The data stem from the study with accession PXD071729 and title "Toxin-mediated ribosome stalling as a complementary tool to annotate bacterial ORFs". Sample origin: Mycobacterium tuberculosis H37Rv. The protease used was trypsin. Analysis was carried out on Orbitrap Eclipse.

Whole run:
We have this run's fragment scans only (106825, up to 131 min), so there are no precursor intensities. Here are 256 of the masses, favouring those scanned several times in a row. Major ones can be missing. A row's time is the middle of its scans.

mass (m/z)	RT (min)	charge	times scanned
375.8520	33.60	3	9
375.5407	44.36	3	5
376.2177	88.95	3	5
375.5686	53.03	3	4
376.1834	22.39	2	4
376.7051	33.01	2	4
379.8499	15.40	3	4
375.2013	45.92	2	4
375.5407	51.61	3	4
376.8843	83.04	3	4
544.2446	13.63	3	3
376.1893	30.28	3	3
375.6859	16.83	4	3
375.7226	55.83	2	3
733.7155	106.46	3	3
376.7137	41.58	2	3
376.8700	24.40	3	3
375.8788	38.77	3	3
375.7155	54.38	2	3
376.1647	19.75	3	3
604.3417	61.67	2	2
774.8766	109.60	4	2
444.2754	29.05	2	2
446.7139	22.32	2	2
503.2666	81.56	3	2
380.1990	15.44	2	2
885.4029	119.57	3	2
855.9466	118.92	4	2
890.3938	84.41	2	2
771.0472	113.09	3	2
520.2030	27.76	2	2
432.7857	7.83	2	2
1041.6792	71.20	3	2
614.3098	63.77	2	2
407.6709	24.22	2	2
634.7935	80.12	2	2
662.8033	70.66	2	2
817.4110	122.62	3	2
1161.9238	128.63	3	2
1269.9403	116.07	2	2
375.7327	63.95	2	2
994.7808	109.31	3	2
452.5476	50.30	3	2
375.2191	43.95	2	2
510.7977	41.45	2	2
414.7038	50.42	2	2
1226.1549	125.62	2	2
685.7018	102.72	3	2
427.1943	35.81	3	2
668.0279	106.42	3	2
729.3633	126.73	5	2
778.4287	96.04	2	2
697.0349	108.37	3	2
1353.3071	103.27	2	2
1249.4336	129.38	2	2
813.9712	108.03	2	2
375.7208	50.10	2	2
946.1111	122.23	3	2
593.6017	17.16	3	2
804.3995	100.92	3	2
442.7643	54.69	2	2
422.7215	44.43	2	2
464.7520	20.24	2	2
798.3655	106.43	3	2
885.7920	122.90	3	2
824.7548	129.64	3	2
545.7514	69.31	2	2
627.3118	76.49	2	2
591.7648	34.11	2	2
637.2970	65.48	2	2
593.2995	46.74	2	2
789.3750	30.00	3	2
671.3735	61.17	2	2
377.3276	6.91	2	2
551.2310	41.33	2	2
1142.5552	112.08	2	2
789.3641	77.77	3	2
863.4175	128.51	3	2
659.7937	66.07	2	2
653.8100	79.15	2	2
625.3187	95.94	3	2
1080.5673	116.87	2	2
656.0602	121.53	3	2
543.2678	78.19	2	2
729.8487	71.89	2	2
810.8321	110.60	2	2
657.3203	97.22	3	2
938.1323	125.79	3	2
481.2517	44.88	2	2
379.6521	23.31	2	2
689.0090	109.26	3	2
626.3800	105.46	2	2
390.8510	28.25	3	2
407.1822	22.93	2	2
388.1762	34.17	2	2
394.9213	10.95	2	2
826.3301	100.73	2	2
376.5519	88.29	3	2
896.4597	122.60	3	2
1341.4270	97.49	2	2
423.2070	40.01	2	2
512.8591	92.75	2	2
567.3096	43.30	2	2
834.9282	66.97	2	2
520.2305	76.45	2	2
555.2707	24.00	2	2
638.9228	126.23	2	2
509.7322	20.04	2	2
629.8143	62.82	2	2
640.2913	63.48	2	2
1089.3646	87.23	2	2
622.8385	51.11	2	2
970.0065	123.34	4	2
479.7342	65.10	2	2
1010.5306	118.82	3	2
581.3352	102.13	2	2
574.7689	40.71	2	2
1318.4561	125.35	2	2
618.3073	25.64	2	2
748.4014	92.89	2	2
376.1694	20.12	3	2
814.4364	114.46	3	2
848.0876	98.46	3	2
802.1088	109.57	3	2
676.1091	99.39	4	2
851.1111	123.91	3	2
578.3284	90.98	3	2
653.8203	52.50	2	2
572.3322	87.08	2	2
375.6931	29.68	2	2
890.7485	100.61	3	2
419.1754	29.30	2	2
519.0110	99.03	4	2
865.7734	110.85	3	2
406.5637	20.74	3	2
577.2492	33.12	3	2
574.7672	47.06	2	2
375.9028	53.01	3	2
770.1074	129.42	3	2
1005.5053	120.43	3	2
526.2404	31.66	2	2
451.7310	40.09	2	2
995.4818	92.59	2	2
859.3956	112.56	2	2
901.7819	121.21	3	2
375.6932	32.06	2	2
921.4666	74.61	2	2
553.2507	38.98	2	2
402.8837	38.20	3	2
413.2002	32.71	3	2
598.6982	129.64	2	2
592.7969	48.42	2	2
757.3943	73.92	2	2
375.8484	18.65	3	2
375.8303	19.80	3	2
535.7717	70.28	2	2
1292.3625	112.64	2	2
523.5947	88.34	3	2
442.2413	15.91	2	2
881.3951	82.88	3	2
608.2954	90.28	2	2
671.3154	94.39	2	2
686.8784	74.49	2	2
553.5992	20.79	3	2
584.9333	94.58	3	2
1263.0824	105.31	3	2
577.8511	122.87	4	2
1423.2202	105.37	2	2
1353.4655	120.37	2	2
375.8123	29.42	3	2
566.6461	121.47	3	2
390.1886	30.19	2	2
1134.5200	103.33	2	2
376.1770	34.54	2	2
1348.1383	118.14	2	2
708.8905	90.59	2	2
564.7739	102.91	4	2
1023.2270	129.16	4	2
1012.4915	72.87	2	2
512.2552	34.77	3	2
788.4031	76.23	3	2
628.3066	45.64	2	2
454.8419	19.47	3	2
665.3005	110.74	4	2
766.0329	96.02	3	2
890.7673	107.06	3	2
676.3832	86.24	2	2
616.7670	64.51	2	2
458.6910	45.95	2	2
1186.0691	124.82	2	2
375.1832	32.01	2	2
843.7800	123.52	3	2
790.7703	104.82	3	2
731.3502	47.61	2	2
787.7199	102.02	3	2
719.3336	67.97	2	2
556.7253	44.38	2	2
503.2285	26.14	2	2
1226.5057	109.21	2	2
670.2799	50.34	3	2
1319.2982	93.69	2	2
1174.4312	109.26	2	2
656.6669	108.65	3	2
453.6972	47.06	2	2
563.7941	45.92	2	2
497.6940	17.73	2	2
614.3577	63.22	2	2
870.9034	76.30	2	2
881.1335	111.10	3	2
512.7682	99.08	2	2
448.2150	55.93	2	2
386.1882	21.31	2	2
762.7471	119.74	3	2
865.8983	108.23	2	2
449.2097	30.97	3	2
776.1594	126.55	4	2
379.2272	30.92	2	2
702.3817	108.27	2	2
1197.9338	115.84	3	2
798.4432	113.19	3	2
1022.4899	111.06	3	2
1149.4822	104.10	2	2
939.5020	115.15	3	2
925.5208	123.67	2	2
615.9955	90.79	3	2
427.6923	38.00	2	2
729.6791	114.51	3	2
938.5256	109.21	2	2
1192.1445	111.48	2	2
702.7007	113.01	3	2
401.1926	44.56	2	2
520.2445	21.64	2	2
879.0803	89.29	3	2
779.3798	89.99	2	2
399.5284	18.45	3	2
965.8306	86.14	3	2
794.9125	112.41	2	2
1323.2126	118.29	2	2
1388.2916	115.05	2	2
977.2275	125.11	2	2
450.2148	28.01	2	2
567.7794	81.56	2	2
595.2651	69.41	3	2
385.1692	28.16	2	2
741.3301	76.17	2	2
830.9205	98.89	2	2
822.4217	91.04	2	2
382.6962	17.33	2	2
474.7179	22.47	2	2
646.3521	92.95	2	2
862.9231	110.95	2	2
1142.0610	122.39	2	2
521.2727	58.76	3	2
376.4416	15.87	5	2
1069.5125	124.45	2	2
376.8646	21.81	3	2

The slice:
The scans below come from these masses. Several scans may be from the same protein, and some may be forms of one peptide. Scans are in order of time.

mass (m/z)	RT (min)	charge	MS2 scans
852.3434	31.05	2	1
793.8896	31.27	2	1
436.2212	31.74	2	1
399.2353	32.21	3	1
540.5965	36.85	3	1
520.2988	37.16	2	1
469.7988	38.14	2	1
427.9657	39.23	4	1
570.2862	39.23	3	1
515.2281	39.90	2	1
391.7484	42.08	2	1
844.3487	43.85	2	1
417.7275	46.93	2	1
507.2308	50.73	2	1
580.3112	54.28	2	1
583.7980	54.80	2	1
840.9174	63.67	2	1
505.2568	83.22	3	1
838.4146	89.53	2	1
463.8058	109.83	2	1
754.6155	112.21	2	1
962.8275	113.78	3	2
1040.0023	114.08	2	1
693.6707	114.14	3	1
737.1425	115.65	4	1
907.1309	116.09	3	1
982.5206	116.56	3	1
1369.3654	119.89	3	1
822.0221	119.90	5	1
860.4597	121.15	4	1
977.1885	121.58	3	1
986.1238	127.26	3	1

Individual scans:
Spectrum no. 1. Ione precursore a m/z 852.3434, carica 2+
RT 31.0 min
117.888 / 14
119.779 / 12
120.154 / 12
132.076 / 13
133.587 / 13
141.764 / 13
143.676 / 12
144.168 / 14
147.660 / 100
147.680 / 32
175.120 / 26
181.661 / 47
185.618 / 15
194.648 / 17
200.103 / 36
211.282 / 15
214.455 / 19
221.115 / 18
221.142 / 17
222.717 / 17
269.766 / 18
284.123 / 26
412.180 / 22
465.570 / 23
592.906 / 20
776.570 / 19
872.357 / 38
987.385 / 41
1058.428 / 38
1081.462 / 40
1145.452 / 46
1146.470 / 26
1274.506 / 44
Rank 1: ETAQESADSM[+15.9949]DANYR
Reliability: fairly confident
Source protein: ESX-5 secretion system protein EccC5 (eccC5, P9WNA5)
Annotation: 175.120 (y1) | 284.123 (b3-H2O) | 412.180 (b4-H2O) | 872.357 (y7) | 987.385 (y8) | 1058.428 (y9) | 1081.462 (y10-CH4SO) | 1145.452 (y10) | 1274.506 (y11)

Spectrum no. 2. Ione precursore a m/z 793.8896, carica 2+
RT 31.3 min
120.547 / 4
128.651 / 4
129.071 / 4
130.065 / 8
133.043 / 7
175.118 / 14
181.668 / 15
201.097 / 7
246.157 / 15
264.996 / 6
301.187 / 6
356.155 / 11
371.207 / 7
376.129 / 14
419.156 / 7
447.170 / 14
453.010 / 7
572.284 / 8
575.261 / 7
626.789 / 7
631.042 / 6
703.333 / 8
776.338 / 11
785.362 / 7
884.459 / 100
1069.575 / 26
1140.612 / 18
Rank 1: TNC[+57.0215]AAGKPSSGPNLGR
Reliability: fairly confident
Source protein: Conserved protein (Rv3463, I6X7D4)
Annotation: 133.043 (immonium C(cam)) | 175.118 (y1) | 356.155 (internal-SGPN) | 376.129 (b3) | 447.170 (b4) | 884.459 (y9) | 1069.575 (y11) | 1140.612 (y12)

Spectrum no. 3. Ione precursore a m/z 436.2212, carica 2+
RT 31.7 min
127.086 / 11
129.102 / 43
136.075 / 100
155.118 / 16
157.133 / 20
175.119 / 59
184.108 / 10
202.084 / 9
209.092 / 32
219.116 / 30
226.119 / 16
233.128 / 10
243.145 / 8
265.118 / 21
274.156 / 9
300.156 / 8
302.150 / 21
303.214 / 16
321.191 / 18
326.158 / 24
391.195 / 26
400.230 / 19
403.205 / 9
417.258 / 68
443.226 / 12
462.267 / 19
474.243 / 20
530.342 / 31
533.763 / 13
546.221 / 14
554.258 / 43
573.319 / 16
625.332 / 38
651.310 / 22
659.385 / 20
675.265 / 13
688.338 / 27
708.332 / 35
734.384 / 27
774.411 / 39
Rank 1: M[+15.9949]VYTSVR
Reliability: confident
Source protein: ESX-5 secretion system protein EccC5 (eccC5, P9WNA5)
Annotation: 136.075 (immonium Y) | 175.119 (y1) | 219.116 (a2) | 462.267 (y4) | 625.332 (y5)
Probably co-isolated: NKYEDEINKR/3 at m/z 436.89, with 243.145 (b2) | 303.214 (y2) | 417.258 (y3) | 530.342 (y4) | 659.385 (y5) | 774.411 (y6)

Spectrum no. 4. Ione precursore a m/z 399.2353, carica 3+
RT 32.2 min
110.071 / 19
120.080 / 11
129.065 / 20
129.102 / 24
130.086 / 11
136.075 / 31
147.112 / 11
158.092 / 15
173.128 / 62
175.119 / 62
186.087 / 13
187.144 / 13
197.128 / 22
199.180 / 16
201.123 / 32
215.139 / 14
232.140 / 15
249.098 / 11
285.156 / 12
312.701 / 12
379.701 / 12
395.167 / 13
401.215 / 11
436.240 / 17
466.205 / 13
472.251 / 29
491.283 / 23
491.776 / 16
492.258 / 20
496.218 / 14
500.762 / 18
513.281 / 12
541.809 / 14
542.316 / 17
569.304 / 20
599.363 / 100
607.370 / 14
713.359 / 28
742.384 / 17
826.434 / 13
Rank 1: LTSAQAPPVRR
Reliability: fairly confident
Source protein: ESX-5 secretion system protein EccC5 (eccC5, P9WNA5)
Annotation: 158.092 (y1-NH3) | 175.119 (y1) | 187.144 (a2) | 197.128 (b2-H2O) | 215.139 (b2) | 312.701 (y5^2+) | 491.283 (y9^2+) | 541.809 (y10^2+) | 607.370 (y5-NH3)

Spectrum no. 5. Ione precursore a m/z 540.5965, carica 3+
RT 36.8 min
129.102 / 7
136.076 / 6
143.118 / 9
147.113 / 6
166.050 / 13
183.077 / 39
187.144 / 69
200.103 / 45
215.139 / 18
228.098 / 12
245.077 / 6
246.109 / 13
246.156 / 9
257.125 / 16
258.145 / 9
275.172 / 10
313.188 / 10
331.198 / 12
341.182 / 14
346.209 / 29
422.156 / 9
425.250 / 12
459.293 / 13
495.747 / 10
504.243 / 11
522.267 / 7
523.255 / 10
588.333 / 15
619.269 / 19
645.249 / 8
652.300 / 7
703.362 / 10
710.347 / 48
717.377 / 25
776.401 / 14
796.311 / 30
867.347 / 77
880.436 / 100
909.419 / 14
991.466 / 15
Rank 1: unidentified

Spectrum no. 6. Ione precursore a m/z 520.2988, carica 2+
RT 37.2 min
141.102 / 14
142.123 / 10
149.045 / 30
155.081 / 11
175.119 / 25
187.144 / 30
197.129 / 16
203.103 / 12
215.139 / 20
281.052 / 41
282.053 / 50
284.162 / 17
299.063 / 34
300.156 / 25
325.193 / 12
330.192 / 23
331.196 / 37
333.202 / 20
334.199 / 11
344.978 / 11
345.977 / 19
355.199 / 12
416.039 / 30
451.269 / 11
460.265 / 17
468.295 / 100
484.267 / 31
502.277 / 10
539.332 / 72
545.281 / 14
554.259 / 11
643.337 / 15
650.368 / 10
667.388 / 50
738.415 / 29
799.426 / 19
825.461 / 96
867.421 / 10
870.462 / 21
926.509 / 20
Rank 1: LTSAQAPPVR
Reliability: confident
Source protein: ESX-5 secretion system protein EccC5 (eccC5, P9WNA5)
Annotation: 175.119 (y1) | 187.144 (a2) | 197.129 (b2-H2O) | 215.139 (b2) | 284.162 (b3-H2O) | 334.199 (y6^2+) | 355.199 (b4-H2O) | 451.269 (y4-NH3) | 468.295 (y4) | 539.332 (y5) | 650.368 (y6-NH3) | 667.388 (y6) | 825.461 (y8) | 926.509 (y9)

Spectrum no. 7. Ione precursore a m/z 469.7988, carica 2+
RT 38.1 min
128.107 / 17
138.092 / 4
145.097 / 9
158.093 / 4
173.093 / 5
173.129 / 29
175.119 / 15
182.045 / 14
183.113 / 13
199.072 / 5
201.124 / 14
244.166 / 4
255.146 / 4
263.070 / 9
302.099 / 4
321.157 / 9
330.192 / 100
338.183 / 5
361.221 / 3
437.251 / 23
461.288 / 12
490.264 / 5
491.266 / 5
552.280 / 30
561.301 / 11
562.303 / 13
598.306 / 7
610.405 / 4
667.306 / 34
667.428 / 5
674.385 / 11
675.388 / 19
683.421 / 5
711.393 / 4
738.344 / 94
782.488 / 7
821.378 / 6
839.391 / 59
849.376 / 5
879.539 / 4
Rank 1: RVVAALGPR
Reliability: fairly confident
Source protein: Conserved protein (Rv3463, I6X7D4)
Annotation: 158.093 (y1-NH3) | 175.119 (y1) | 255.146 (y2-NH3) | 461.288 (precursor-NH3^2+) | 610.405 (b6) | 667.428 (b7) | 683.421 (y7) | 782.488 (y8)
Probably co-isolated: VTADDVYR/2 at m/z 469.73, with 201.124 (b2) | 338.183 (y2) | 437.251 (y3) | 552.280 (y4) | 667.306 (y5) | 738.344 (y6) | 839.391 (y7)

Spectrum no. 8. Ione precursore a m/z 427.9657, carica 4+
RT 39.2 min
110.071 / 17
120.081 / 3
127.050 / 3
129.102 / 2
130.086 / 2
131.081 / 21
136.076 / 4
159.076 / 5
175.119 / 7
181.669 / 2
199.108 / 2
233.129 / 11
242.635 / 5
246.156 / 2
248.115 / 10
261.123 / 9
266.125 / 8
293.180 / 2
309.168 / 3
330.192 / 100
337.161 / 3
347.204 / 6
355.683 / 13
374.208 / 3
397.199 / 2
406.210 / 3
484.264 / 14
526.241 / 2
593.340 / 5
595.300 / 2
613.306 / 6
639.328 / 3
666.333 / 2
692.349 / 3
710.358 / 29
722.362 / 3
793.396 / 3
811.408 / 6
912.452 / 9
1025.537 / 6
Rank 1: SAGAHPYLTTPEHTAR
Reliability: confident
Source protein: Conserved protein (Rv3463, I6X7D4)
Annotation: 110.071 (immonium H) | 131.081 (a2) | 136.076 (immonium Y) | 159.076 (b2) | 175.119 (y1) | 199.108 (internal-TP) | 233.129 (internal-PY-CO) | 242.635 (y4^2+) | 246.156 (y2) | 261.123 (internal-PY) | 266.125 (internal-GAH) | 337.161 (internal-AGAH) | 347.204 (y3) | 355.683 (y6^2+) | 374.208 (internal-PYL) | 397.199 (y7-H2O^2+) | 406.210 (y7^2+) | 484.264 (y4) | 595.300 (y5-H2O) | 613.306 (y5) | 692.349 (y6-H2O) | 710.358 (y6) | 793.396 (y7-H2O) | 811.408 (y7) | 912.452 (y8) | 1025.537 (y9)

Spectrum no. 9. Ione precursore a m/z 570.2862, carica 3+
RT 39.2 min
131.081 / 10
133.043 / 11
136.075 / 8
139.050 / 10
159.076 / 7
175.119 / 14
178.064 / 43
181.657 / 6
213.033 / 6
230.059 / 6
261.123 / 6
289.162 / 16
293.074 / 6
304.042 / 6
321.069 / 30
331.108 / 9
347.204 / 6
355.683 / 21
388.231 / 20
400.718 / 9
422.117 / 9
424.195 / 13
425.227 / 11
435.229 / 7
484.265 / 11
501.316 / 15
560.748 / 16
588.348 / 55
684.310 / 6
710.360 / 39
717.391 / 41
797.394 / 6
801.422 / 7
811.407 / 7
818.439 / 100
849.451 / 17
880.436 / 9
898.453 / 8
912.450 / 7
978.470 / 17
Same neutral mass as scan 8, in a different charge state and at about the same time. Shared peaks include that scan's b2, y1, y3, y4, y6, y6^2+, y7 and y8.
Rank 1: SAGAHPYLTTPEHTAR
Reliability: confident
Source protein: Conserved protein (Rv3463, I6X7D4)
Annotation: 131.081 (a2) | 136.075 (immonium Y) | 159.076 (b2) | 175.119 (y1) | 347.204 (y3) | 355.683 (y6^2+) | 424.195 (b5) | 484.265 (y4) | 684.310 (b7) | 710.360 (y6) | 797.394 (b8) | 811.407 (y7) | 880.436 (b9-H2O) | 912.450 (y8)
Probably co-isolated: C[+57.0215]C[+57.0215]TESLVNR/2 at m/z 569.75, with 289.162 (y2) | 321.069 (b2) | 388.231 (y3) | 422.117 (b3) | 501.316 (y4) | 588.348 (y5) | 717.391 (y6) | 818.439 (y7) | 978.470 (y8)

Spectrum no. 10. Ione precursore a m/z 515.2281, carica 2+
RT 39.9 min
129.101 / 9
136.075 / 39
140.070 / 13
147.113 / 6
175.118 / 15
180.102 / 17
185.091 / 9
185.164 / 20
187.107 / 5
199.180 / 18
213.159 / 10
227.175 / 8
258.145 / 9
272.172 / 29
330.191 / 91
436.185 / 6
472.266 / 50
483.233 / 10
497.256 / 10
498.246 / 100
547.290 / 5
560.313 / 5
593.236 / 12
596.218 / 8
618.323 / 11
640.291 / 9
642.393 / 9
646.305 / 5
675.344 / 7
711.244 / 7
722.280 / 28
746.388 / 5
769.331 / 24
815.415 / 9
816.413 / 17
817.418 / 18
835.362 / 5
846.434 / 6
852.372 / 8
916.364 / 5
Rank 1: LM[+15.9949]ENMGYR
Reliability: fairly confident
Source protein: ESX-5 secretion system protein EccC5 (eccC5, P9WNA5)
Annotation: 136.075 (immonium Y) | 175.118 (y1) | 640.291 (y5) | 769.331 (y6) | 852.372 (y7-CH4SO) | 916.364 (y7)

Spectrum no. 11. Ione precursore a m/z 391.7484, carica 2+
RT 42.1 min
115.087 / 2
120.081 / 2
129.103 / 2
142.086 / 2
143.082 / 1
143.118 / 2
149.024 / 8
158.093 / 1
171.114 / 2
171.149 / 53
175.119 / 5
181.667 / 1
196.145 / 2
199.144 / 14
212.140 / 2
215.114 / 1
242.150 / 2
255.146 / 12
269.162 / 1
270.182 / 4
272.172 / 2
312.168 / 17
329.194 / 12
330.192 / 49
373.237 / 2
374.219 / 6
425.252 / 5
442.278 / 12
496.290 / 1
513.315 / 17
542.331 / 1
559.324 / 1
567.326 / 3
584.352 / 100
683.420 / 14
Rank 1: VVAALGPR
Reliability: confident
Source protein: Conserved protein (Rv3463, I6X7D4)
Annotation: 115.087 (internal-AA-CO) | 143.082 (internal-AA) | 143.118 (internal-VA-CO) | 158.093 (y1-NH3) | 171.114 (internal-VA) | 171.149 (a2) | 175.119 (y1) | 199.144 (b2) | 242.150 (internal-VAA) | 255.146 (y2-NH3) | 270.182 (b3) | 272.172 (y2) | 312.168 (y3-NH3) | 329.194 (y3) | 425.252 (y4-NH3) | 442.278 (y4) | 496.290 (y5-NH3) | 513.315 (y5) | 567.326 (y6-NH3) | 584.352 (y6) | 683.420 (y7)

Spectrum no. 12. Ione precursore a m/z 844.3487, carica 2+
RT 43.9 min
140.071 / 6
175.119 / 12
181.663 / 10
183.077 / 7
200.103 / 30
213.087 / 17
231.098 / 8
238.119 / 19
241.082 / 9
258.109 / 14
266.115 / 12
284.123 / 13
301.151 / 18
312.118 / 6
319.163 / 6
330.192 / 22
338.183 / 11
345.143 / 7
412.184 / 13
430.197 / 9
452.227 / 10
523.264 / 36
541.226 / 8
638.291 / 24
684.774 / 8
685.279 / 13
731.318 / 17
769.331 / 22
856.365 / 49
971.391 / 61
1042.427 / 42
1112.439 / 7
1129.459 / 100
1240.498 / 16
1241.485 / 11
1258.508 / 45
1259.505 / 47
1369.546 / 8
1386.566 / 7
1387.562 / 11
Relative to scan 1, the neutral mass is about 15.99 Da lighter. The peaks in common include that scan's y1. Shifted by that mass: that scan's y7 to 856.365, y8 to 971.391, y9 to 1042.427, y10 to 1129.459, y11 to 1258.508.
Rank 1: ETAQESADSMDANYR
Reliability: confident
Source protein: ESX-5 secretion system protein EccC5 (eccC5, P9WNA5)
Annotation: 175.119 (y1) | 200.103 (internal-AQ) | 213.087 (b2-H2O) | 231.098 (b2) | 258.109 (internal-QE) | 284.123 (b3-H2O) | 301.151 (internal-TAQ) | 338.183 (y2) | 345.143 (internal-QES) | 412.184 (b4-H2O) | 430.197 (b4) | 452.227 (y3) | 523.264 (y4) | 541.226 (b5-H2O) | 638.291 (y5) | 684.774 (y12-H2O^2+) | 769.331 (y6) | 856.365 (y7) | 971.391 (y8) | 1042.427 (y9) | 1112.439 (y10-NH3) | 1129.459 (y10) | 1240.498 (y11-H2O) | 1241.485 (y11-NH3) | 1258.508 (y11) | 1259.505 (y11 isotope) | 1369.546 (y12-NH3) | 1386.566 (y12) | 1387.562 (y12 isotope)

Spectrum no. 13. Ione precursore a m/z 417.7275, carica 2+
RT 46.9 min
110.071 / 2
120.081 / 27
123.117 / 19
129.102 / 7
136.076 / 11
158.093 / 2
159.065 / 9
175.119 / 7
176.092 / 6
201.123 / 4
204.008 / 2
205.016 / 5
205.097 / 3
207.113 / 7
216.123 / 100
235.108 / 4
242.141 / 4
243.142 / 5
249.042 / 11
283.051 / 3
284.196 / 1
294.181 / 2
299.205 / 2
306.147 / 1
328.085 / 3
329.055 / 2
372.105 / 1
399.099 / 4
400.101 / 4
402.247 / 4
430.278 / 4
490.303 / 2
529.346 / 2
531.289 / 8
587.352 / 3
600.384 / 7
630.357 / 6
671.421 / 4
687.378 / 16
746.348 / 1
Rank 1: FGVEQVR
Reliability: confident
Source protein: ESX-5 secretion system protein EccC5 (eccC5, P9WNA5)
Annotation: 120.081 (immonium F) | 158.093 (y1-NH3) | 175.119 (y1) | 205.097 (b2) | 402.247 (y3) | 531.289 (y4) | 630.357 (y5) | 687.378 (y6)
Probably co-isolated: YAAVLAAR/2 at m/z 417.75, with 235.108 (b2) | 306.147 (b3) | 430.278 (y4) | 529.346 (y5) | 600.384 (y6) | 671.421 (y7)

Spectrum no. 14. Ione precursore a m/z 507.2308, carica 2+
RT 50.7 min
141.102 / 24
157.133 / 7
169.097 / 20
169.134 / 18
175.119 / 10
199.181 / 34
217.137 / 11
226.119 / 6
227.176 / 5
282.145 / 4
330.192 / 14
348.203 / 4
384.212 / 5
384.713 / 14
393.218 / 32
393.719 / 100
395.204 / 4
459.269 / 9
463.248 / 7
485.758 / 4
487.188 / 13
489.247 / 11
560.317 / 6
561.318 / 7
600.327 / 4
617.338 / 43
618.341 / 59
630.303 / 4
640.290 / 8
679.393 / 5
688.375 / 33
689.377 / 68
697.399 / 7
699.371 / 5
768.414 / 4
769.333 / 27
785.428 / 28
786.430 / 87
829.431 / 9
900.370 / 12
Compared with scan 10, the neutral mass is about 15.99 Da lighter. Shared peaks include that scan's y1, y5 and y6. Shifted by that mass: that scan's y7 to 900.370.
Rank 1: LMENMGYR
Reliability: fairly confident
Source protein: ESX-5 secretion system protein EccC5 (eccC5, P9WNA5)
Annotation: 175.119 (y1) | 217.137 (a2) | 395.204 (y3) | 640.290 (y5) | 769.333 (y6) | 900.370 (y7)
Probably co-isolated: LIPAGTGINR/2 at m/z 506.30, with 227.176 (b2) | 459.269 (y4) | 560.317 (y5) | 617.338 (y6) | 688.375 (y7) | 785.428 (y8)

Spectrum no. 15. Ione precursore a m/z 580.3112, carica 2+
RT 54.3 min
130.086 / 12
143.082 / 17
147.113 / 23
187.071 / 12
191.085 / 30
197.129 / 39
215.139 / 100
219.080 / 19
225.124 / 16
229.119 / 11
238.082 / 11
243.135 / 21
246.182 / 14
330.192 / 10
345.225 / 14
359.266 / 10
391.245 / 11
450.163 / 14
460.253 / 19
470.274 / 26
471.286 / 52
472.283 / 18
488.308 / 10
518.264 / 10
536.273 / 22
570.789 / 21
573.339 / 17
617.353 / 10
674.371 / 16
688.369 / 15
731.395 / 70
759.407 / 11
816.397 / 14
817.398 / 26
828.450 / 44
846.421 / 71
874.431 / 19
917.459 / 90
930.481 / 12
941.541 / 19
Rank 1: SMITQQPLGGK
Reliability: leaning
Source protein: DNA-directed RNA polymerase subunit beta (rpoB, P9WGY9), if the peptide is right
Annotation: 130.086 (y1-NH3) | 147.113 (y1) | 191.085 (a2) | 219.080 (b2) | 471.286 (y5) | 828.450 (y8) | 941.541 (y9)

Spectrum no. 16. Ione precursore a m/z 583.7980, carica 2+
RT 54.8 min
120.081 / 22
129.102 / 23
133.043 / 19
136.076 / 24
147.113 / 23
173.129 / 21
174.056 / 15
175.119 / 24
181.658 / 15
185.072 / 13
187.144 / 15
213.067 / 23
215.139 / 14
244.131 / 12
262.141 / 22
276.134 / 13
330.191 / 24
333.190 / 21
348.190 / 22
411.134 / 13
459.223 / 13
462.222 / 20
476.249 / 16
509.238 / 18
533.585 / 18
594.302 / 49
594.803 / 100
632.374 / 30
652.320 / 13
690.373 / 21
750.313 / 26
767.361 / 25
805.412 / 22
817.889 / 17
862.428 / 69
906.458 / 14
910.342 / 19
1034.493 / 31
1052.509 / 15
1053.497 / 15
Rank 1: unknown

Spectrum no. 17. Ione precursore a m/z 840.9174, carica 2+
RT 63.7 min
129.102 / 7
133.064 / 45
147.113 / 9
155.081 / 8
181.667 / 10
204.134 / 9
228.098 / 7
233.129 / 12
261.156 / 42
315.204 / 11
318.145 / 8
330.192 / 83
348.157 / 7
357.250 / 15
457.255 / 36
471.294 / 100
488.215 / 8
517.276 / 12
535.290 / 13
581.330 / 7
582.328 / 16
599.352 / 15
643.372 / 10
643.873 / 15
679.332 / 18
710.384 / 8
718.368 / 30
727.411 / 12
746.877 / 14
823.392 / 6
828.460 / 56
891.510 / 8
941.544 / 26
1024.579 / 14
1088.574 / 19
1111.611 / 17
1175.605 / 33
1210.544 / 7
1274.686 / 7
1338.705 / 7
Rank 1: STGPYSM[+15.9949]ITQQPLGGK
Reliability: confident
Source protein: DNA-directed RNA polymerase subunit beta (rpoB, P9WGY9)
Annotation: 129.102 (y1-H2O) | 147.113 (y1) | 155.081 (internal-GP) | 204.134 (y2) | 228.098 (b3-H2O) | 261.156 (y3) | 318.145 (internal-GPY) | 348.157 (internal-PYS) | 471.294 (y5) | 488.215 (b5-H2O) | 582.328 (y6-NH3) | 599.352 (y6) | 710.384 (y7-NH3) | 718.368 (y13^2+) | 727.411 (y7) | 746.877 (y14^2+) | 828.460 (y8) | 941.544 (y9) | 1024.579 (y10-CH4SO) | 1088.574 (y10) | 1111.611 (y11-CH4SO) | 1175.605 (y11) | 1210.544 (b11)

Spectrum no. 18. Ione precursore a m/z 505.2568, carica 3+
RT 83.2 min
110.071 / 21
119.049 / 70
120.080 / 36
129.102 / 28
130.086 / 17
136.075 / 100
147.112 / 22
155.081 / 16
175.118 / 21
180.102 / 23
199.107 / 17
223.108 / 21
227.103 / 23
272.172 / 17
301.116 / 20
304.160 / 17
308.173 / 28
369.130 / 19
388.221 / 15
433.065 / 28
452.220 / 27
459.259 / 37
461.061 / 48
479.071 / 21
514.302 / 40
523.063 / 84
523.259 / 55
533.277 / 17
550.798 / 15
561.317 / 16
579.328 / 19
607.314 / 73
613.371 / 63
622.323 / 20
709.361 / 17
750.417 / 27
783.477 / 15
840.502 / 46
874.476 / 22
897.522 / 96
Rank 1: GENIPEPGIPESFK
Reliability: fairly confident
Source protein: DNA-directed RNA polymerase subunit beta (rpoB, P9WGY9)
Annotation: 120.080 (immonium F) | 129.102 (y1-H2O) | 130.086 (y1-NH3) | 147.112 (y1) | 301.116 (b3) | 304.160 (y5^2+) | 550.798 (y10^2+) | 607.314 (y5) | 874.476 (y8)
Probably co-isolated: LGGGLVEIPR/2 at m/z 505.80, with 175.118 (y1) | 272.172 (y2) | 514.302 (y4) | 613.371 (y5) | 783.477 (y7) | 840.502 (y8) | 897.522 (y9)

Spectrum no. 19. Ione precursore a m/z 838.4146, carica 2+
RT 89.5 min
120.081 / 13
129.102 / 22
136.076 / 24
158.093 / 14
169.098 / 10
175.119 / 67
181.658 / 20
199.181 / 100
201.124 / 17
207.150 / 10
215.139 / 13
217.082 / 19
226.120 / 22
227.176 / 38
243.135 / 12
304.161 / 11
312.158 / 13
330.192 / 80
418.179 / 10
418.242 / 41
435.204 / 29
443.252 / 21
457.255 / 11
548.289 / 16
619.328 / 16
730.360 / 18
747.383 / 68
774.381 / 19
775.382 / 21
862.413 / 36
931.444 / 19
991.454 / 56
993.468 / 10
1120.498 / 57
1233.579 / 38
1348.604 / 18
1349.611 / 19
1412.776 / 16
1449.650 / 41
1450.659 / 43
Rank 1: IITDLEEDQALMER
Reliability: confident
Source protein: ESX-5 secretion system protein EccC5 (eccC5, P9WNA5)
Annotation: 158.093 (y1-NH3) | 175.119 (y1) | 199.181 (a2) | 215.139 (internal-IT) | 217.082 (internal-TD) | 227.176 (b2) | 243.135 (internal-LE) | 304.161 (y2) | 418.179 (y3-NH3) | 435.204 (y3) | 443.252 (b4) | 548.289 (y4) | 619.328 (y5) | 730.360 (y6-NH3) | 747.383 (y6) | 862.413 (y7) | 991.454 (y8) | 1120.498 (y9) | 1233.579 (y10) | 1348.604 (y11) | 1349.611 (y11 isotope) | 1449.650 (y12) | 1450.659 (y12 isotope)

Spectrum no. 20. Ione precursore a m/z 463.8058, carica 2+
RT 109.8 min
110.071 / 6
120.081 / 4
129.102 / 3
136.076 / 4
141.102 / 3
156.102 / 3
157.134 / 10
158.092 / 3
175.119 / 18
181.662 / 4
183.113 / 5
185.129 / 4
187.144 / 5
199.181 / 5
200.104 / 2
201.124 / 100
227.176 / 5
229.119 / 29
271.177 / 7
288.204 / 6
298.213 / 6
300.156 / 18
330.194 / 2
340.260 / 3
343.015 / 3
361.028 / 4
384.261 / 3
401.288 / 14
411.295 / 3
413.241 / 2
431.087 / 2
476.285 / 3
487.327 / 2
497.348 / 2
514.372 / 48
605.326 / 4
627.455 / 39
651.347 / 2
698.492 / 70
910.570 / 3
Rank 1: DLAILLLR
Reliability: confident
Source protein: Intracellular chorismate mutase (Rv0948c, P9WIC1)
Annotation: 157.134 (internal-LA-CO) | 158.092 (y1-NH3) | 175.119 (y1) | 185.129 (internal-LA) | 199.181 (internal-IL-CO) | 201.124 (a2) | 227.176 (internal-IL) | 229.119 (b2) | 271.177 (y2-NH3) | 288.204 (y2) | 298.213 (internal-LAI) | 300.156 (b3) | 340.260 (internal-ILL) | 384.261 (y3-NH3) | 401.288 (y3) | 411.295 (internal-LAIL) | 413.241 (b4) | 497.348 (y4-NH3) | 514.372 (y4) | 627.455 (y5) | 698.492 (y6)

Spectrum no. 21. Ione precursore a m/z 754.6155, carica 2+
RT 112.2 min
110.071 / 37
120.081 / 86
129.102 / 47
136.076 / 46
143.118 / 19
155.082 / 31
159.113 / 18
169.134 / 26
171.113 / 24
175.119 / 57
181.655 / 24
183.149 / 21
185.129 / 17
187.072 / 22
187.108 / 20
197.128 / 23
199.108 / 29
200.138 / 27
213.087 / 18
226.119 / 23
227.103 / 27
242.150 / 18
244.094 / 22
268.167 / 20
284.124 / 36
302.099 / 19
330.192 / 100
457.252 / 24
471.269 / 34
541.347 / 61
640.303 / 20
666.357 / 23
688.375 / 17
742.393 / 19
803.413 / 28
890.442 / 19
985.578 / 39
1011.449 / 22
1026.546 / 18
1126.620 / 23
Rank 1: not identified

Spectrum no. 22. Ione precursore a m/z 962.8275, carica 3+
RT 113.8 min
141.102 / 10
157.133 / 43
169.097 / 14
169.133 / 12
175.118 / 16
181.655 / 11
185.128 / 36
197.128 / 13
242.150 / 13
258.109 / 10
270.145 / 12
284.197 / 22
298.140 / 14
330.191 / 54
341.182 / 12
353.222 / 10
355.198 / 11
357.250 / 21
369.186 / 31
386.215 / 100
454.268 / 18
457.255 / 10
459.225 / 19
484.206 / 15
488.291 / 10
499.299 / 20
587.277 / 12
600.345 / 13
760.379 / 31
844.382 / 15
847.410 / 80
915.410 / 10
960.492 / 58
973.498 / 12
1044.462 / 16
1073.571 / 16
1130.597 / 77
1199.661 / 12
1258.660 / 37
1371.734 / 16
Rank 1: AIVSTPVFDGAQEAELQGLLSC[+57.0215]TLPNR
Reliability: confident
Source protein: DNA-directed RNA polymerase subunit beta (rpoB, P9WGY9)
Annotation: 157.133 (a2) | 169.133 (internal-PV-CO) | 175.118 (y1) | 185.128 (b2) | 197.128 (internal-PV) | 242.150 (internal-LQ) | 258.109 (internal-QE) | 284.197 (b3) | 353.222 (b4-H2O) | 369.186 (y3-NH3) | 386.215 (y3) | 454.268 (b5-H2O) | 459.225 (internal-PVFD) | 499.299 (y4) | 600.345 (y5) | 760.379 (y6) | 847.410 (y7) | 960.492 (y8) | 1073.571 (y9) | 1130.597 (y10) | 1258.660 (y11) | 1371.734 (y12)

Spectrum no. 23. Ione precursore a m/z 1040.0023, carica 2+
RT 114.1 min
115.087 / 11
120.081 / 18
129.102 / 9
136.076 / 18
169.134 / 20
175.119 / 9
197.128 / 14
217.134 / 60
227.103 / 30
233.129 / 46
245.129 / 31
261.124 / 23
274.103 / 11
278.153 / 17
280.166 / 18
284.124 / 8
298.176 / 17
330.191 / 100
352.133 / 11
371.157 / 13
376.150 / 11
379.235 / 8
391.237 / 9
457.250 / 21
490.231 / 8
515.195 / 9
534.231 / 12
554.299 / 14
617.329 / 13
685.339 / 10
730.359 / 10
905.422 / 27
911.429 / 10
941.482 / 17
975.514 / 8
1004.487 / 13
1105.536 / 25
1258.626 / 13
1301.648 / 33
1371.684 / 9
Rank 1: SGEPFPYPVTVGYMYIMK
Reliability: confident
Source protein: DNA-directed RNA polymerase subunit beta (rpoB, P9WGY9)
Annotation: 120.081 (immonium F) | 129.102 (y1-H2O) | 136.076 (immonium Y) | 261.124 (y2-NH3) | 274.103 (b3) | 278.153 (y2) | 280.166 (internal-PVT-H2O) | 284.124 (internal-GEP) | 298.176 (internal-PVT) | 352.133 (internal-GYM) | 371.157 (b4) | 391.237 (y3) | 515.195 (internal-GYMY) | 554.299 (y4) | 617.329 (internal-PVTVGY) | 685.339 (y5) | 905.422 (y7) | 1004.487 (y8) | 1105.536 (y9) | 1301.648 (y11)

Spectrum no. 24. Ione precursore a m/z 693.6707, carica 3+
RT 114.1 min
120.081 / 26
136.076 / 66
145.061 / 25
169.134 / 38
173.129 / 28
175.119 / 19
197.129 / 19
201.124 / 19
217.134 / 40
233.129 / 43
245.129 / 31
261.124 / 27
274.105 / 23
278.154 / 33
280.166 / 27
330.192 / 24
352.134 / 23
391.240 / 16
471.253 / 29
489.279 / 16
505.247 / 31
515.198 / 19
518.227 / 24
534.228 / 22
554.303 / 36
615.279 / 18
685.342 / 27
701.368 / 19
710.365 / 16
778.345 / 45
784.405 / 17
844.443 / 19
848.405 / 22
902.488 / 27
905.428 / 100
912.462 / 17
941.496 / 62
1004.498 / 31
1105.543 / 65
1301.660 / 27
Same neutral mass as scan 23, at another charge and at about the same time. Shared peaks include scan 23's y2, y3, y4, y5, y7, y8, y9 and y11.
Rank 1: SGEPFPYPVTVGYMYIMK
Reliability: confident
Source protein: DNA-directed RNA polymerase subunit beta (rpoB, P9WGY9)
Annotation: 120.081 (immonium F) | 136.076 (immonium Y) | 145.061 (b2) | 169.134 (internal-PV-CO) | 173.129 (internal-VT-CO) | 197.129 (internal-PV) | 201.124 (internal-VT) | 217.134 (internal-PF-CO) | 245.129 (internal-PF) | 261.124 (y2-NH3) | 274.105 (b3) | 278.154 (y2) | 352.134 (internal-GYM) | 391.240 (y3) | 505.247 (internal-PFPY) | 515.198 (internal-GYMY) | 518.227 (b5) | 554.303 (y4) | 615.279 (b6) | 685.342 (y5) | 701.368 (internal-PFPYPV) | 778.345 (b7) | 848.405 (y6) | 905.428 (y7) | 1004.498 (y8) | 1105.543 (y9) | 1301.660 (y11)

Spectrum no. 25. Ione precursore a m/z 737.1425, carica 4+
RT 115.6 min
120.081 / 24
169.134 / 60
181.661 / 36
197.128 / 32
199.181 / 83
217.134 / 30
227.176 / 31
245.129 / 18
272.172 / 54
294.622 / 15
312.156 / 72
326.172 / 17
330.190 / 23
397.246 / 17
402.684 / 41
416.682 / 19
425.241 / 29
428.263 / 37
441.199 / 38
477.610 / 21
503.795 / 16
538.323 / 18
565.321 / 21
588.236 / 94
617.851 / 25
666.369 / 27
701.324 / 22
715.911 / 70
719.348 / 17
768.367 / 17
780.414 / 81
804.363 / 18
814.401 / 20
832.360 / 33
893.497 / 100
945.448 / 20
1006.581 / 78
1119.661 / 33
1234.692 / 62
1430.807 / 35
Rank 1: ILPVEDM[+15.9949]PFLADGTPVDIILNTHGVPR
Reliability: fairly confident
Source protein: DNA-directed RNA polymerase subunit beta (rpoB, P9WGY9)
Annotation: 120.081 (immonium F) | 169.134 (internal-PV-CO) | 197.128 (internal-PV) | 199.181 (a2) | 217.134 (internal-PF-CO) | 227.176 (b2) | 245.129 (internal-PF) | 272.172 (y2) | 312.156 (internal-PVD) | 326.172 (internal-PVE) | 425.241 (internal-PVDI) | 428.263 (y4) | 441.199 (internal-PVED) | 477.610 (y13^3+) | 503.795 (y9^2+) | 538.323 (internal-PVDII) | 565.321 (y5) | 588.236 (internal-PVEDM[+15.9949]) | 617.851 (y11^2+) | 666.369 (y6) | 715.911 (y13^2+) | 780.414 (y7) | 814.401 (b7) | 893.497 (y8) | 1006.581 (y9) | 1119.661 (y10) | 1234.692 (y11) | 1430.807 (y13)

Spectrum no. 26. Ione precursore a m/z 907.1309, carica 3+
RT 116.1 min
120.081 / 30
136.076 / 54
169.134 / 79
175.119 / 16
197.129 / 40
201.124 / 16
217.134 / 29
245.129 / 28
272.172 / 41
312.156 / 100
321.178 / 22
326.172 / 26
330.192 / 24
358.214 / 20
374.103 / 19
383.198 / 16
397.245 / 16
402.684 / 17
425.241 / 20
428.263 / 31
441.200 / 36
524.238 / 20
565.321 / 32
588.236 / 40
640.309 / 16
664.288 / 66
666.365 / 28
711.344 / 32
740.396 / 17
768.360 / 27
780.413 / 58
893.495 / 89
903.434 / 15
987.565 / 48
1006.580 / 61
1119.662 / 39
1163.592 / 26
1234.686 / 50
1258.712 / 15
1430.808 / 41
Compared with scan 25, the neutral mass is about 226.17 Da lighter. The peaks in common include that scan's y5, y6, y7, y8, y9, y10, y11 and y13. Shifted by that mass: scan 25's b7 to 588.236 (b5 here).
Rank 1: PVEDM[+15.9949]PFLADGTPVDIILNTHGVPR
Reliability: confident
Source protein: DNA-directed RNA polymerase subunit beta (rpoB, P9WGY9)
Annotation: 120.081 (immonium F) | 169.134 (a2) | 175.119 (y1) | 197.129 (b2) | 217.134 (internal-PF-CO) | 245.129 (internal-PF) | 272.172 (y2) | 312.156 (internal-PVD) | 326.172 (b3) | 358.214 (internal-PFL) | 425.241 (internal-PVDI) | 428.263 (y4) | 441.200 (b4) | 524.238 (b5-CH4SO) | 565.321 (y5) | 588.236 (b5) | 666.365 (y6) | 768.360 (b7-CH4SO) | 780.413 (y7) | 893.495 (y8) | 1006.580 (y9) | 1119.662 (y10) | 1234.686 (y11) | 1430.808 (y13)

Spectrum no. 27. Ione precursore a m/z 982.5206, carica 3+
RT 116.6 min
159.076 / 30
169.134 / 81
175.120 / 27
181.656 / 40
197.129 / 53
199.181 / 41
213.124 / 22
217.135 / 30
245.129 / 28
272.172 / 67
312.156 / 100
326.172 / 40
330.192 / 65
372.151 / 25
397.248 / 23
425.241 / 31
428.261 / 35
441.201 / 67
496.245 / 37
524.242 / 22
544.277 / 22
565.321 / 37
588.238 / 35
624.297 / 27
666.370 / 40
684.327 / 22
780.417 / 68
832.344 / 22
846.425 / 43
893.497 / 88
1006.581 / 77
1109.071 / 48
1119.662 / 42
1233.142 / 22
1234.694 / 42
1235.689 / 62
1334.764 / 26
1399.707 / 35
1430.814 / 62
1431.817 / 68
Same neutral mass as scan 25, at another charge. Recurring here: scan 25's y5, y6, y7, y8, y9, y10, y11 and y13.
Rank 1: ILPVEDM[+15.9949]PFLADGTPVDIILNTHGVPR
Reliability: fairly confident
Source protein: DNA-directed RNA polymerase subunit beta (rpoB, P9WGY9)
Annotation: 175.120 (y1) | 199.181 (a2) | 272.172 (y2) | 312.156 (internal-PVD) | 326.172 (internal-PVE) | 425.241 (internal-PVDI) | 428.261 (y4) | 441.201 (internal-PVED) | 544.277 (internal-PFLAD) | 565.321 (y5) | 588.238 (internal-PVEDM[+15.9949]) | 666.370 (y6) | 780.417 (y7) | 893.497 (y8) | 1006.581 (y9) | 1119.662 (y10) | 1234.694 (y11) | 1235.689 (y11 isotope) | 1430.814 (y13) | 1431.817 (y13 isotope)

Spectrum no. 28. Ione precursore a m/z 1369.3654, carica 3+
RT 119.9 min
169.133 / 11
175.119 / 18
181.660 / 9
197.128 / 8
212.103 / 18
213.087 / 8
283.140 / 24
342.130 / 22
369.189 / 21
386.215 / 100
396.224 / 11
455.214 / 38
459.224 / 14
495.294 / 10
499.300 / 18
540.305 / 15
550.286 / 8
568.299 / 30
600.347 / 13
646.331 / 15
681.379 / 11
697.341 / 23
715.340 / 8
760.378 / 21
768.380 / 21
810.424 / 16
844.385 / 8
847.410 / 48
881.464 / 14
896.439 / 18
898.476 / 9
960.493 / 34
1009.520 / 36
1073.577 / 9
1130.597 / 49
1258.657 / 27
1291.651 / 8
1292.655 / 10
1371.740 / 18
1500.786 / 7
Against scan 22, this peptide measures about 1219.61 Da heavier. Recurring here: that scan's y5, y6, y7, y8, y9, y10, y11 and y12.
Rank 1: LPDELLEAQPNAIVSTPVFDGAQEAELQGLLSC[+57.0215]TLPNR
Reliability: confident
Source protein: DNA-directed RNA polymerase subunit beta (rpoB, P9WGY9)
Annotation: 169.133 (internal-PV-CO) | 175.119 (y1) | 197.128 (internal-PV) | 212.103 (internal-PN) | 213.087 (internal-PD) | 283.140 (internal-PNA) | 342.130 (internal-PDE) | 369.189 (y3-NH3) | 386.215 (y3) | 396.224 (internal-PNAI) | 455.214 (b4) | 459.224 (internal-PVFD) | 495.294 (internal-PNAIV) | 499.300 (y4) | 540.305 (a5) | 550.286 (b5-H2O) | 568.299 (b5) | 600.347 (y5) | 681.379 (b6) | 697.341 (internal-PDELLE) | 760.378 (y6) | 810.424 (b7) | 847.410 (y7) | 881.464 (b8) | 960.493 (y8) | 1009.520 (b9) | 1073.577 (y9) | 1130.597 (y10) | 1258.657 (y11) | 1291.651 (b12) | 1292.655 (b12 isotope) | 1371.740 (y12) | 1500.786 (y13)

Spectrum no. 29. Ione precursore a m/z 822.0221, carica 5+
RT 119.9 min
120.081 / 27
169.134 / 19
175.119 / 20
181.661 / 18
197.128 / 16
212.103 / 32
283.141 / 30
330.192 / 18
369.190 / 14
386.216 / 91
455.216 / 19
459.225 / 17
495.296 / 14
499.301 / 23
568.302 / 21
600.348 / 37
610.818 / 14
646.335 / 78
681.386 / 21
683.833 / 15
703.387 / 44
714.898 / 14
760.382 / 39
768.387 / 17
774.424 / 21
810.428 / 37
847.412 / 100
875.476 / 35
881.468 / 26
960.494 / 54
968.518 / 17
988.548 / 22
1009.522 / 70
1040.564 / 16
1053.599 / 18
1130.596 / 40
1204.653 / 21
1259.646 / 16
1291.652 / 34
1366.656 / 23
The same neutral mass as scan 28, in a different charge state and at about the same time. Recurring here: that scan's y1, y3, y4, y5, y6, y7, y8 and y10.
Rank 1: LPDELLEAQPNAIVSTPVFDGAQEAELQGLLSC[+57.0215]TLPNR
Reliability: fairly confident
Source protein: DNA-directed RNA polymerase subunit beta (rpoB, P9WGY9)
Annotation: 120.081 (immonium F) | 169.134 (internal-PV-CO) | 175.119 (y1) | 197.128 (internal-PV) | 212.103 (internal-PN) | 283.141 (internal-PNA) | 369.190 (y3-NH3) | 386.216 (y3) | 455.216 (b4) | 459.225 (internal-PVFD) | 495.296 (internal-PNAIV) | 499.301 (y4) | 568.302 (b5) | 600.348 (y5) | 681.386 (b6) | 760.382 (y6) | 810.428 (b7) | 847.412 (y7) | 881.468 (b8) | 960.494 (y8) | 1009.522 (b9) | 1130.596 (y10) | 1291.652 (b12)

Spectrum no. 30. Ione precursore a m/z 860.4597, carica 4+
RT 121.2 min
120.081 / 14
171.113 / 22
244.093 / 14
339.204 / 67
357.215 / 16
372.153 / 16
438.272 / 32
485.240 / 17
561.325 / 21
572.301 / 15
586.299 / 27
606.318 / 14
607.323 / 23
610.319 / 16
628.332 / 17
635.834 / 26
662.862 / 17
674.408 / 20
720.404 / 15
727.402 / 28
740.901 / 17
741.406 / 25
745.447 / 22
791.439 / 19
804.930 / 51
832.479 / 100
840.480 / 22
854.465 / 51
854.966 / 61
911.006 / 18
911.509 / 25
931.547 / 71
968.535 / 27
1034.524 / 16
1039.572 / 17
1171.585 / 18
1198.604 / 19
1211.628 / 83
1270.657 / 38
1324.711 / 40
Rank 1: LNEHLLAGADHVPIQVLTEDDNLVSALTELAK
Reliability: fairly confident
Source protein: Conserved protein (Rv3463, I6X7D4)
Annotation: 244.093 (internal-NE) | 339.204 (internal-PIQ) | 438.272 (internal-VPIQ) | 561.325 (y5) | 586.299 (b11^2+) | 607.323 (b5) | 635.834 (b12^2+) | 674.408 (y6) | 720.404 (b6) | 740.901 (b14^2+) | 741.406 (b14^2+ isotope) | 745.447 (y7) | 791.439 (b7) | 804.930 (b15^2+) | 832.479 (y8) | 854.465 (b16^2+) | 854.966 (b16^2+ isotope) | 911.006 (b17^2+) | 911.509 (b17^2+ isotope) | 931.547 (y9) | 1034.524 (b10) | 1171.585 (b11) | 1270.657 (b12)

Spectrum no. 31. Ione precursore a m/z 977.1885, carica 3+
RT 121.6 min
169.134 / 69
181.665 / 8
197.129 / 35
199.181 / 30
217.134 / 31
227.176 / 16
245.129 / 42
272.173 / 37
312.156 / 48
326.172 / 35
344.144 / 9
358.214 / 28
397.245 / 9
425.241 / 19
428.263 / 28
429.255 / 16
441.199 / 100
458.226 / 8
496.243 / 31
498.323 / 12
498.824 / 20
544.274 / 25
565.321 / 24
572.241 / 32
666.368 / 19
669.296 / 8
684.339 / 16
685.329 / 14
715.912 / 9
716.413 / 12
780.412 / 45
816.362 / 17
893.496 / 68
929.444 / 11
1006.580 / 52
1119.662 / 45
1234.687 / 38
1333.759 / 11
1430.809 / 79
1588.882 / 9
Relative to scan 27, this peptide measures about 16.00 Da lighter. Shared peaks include scan 27's y5, y6, y7, y8, y9, y10, y11 and y13.
Rank 1: ILPVEDMPFLADGTPVDIILNTHGVPR
Reliability: confident
Source protein: DNA-directed RNA polymerase subunit beta (rpoB, P9WGY9)
Annotation: 169.134 (internal-PV-CO) | 197.129 (internal-PV) | 199.181 (a2) | 217.134 (internal-PF-CO) | 227.176 (b2) | 245.129 (internal-PF) | 272.173 (y2) | 312.156 (internal-PVD) | 326.172 (internal-PVE) | 344.144 (internal-VED) | 358.214 (internal-PFL) | 425.241 (internal-PVDI) | 428.263 (y4) | 441.199 (internal-PVED) | 544.274 (internal-PFLAD) | 565.321 (y5) | 572.241 (internal-PVEDM) | 666.368 (y6) | 669.296 (internal-PVEDMP) | 715.912 (y13^2+) | 716.413 (y13^2+ isotope) | 780.412 (y7) | 893.496 (y8) | 1006.580 (y9) | 1119.662 (y10) | 1234.687 (y11) | 1333.759 (y12) | 1430.809 (y13) | 1588.882 (y15)

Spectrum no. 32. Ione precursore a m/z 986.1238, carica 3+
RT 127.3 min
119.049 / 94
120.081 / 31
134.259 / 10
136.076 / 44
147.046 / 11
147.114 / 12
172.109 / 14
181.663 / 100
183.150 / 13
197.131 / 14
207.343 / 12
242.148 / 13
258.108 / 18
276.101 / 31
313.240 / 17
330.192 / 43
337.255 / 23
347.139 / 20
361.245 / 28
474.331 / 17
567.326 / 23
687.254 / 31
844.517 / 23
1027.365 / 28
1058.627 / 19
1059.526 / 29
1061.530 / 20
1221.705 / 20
Rank 1: FGEM[+15.9949]EC[+57.0215]WAM[+15.9949]QAYGAAYTLQELLTIK
Reliability: fairly confident
Source protein: DNA-directed RNA polymerase subunit beta (rpoB, P9WGY9)
Annotation: 120.081 (immonium F) | 136.076 (immonium Y) | 147.114 (y1) | 347.139 (internal-AM[+15.9949]Q) | 361.245 (y3) | 474.331 (y4) | 844.517 (y7) | 1027.365 (b8) | 1058.627 (y9) | 1221.705 (y10)

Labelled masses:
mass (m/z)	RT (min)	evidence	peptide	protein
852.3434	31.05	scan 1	ETAQESADSM[+15.9949]DANYR	eccC5
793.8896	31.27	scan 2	TNC[+57.0215]AAGKPSSGPNLGR	Conserved protein (I6X7D4)
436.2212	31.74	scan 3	M[+15.9949]VYTSVR	eccC5
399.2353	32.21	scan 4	LTSAQAPPVRR	eccC5
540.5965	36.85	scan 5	unassigned	-
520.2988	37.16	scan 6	LTSAQAPPVR	eccC5
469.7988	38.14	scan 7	RVVAALGPR	Conserved protein (I6X7D4)
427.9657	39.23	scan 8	SAGAHPYLTTPEHTAR	Conserved protein (I6X7D4)
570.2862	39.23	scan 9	SAGAHPYLTTPEHTAR	Conserved protein (I6X7D4)
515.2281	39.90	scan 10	LM[+15.9949]ENMGYR	eccC5
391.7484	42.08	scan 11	VVAALGPR	Conserved protein (I6X7D4)
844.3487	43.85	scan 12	ETAQESADSMDANYR	eccC5
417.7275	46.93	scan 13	FGVEQVR	eccC5
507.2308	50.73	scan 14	LMENMGYR	eccC5
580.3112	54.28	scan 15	SMITQQPLGGK (uncertain)	rpoB, if the peptide is right
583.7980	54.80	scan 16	unassigned	-
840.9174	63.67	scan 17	STGPYSM[+15.9949]ITQQPLGGK	rpoB
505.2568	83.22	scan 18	GENIPEPGIPESFK	rpoB
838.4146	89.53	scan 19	IITDLEEDQALMER	eccC5
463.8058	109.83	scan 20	DLAILLLR	Rv0948c
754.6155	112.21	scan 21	unassigned	-
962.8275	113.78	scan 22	AIVSTPVFDGAQEAELQGLLSC[+57.0215]TLPNR	rpoB
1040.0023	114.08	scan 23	SGEPFPYPVTVGYMYIMK	rpoB
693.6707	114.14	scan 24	SGEPFPYPVTVGYMYIMK	rpoB
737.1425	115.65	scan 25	ILPVEDM[+15.9949]PFLADGTPVDIILNTHGVPR	rpoB
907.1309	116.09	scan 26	PVEDM[+15.9949]PFLADGTPVDIILNTHGVPR	rpoB
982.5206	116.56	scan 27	ILPVEDM[+15.9949]PFLADGTPVDIILNTHGVPR	rpoB
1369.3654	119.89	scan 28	LPDELLEAQPNAIVSTPVFDGAQEAELQGLLSC[+57.0215]TLPNR	rpoB
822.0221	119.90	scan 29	LPDELLEAQPNAIVSTPVFDGAQEAELQGLLSC[+57.0215]TLPNR	rpoB
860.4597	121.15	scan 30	LNEHLLAGADHVPIQVLTEDDNLVSALTELAK	Conserved protein (I6X7D4)
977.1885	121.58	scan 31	ILPVEDMPFLADGTPVDIILNTHGVPR	rpoB
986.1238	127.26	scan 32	FGEM[+15.9949]EC[+57.0215]WAM[+15.9949]QAYGAAYTLQELLTIK	rpoB

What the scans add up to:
- Scans 1, 3, 4, 6, 10, 12, 13, 14 and 19: 7 peptides of ESX-5 secretion system protein EccC5 (eccC5, P9WNA5). These scans cover residues 116-130, 285-291, 550-563, 659-666, 1115-1125 and 1130-1136 of its 1391 residues.
- Scans 2, 7, 8, 9, 11 and 30: 5 peptides of Conserved protein (Rv3463, I6X7D4). These scans cover residues 2-17, 135-143, 152-167 and 249-280 of its 285 residues.
- Scans 17, 18, 22, 23, 24, 25, 26, 27, 28, 29, 31 and 32: 8 peptides of DNA-directed RNA polymerase subunit beta (rpoB, P9WGY9). These scans cover residues 898-924, 959-996, 1015-1032, 1045-1060, 1068-1092 and 1109-1122 of its 1178 residues. Scan 15 may belong here too.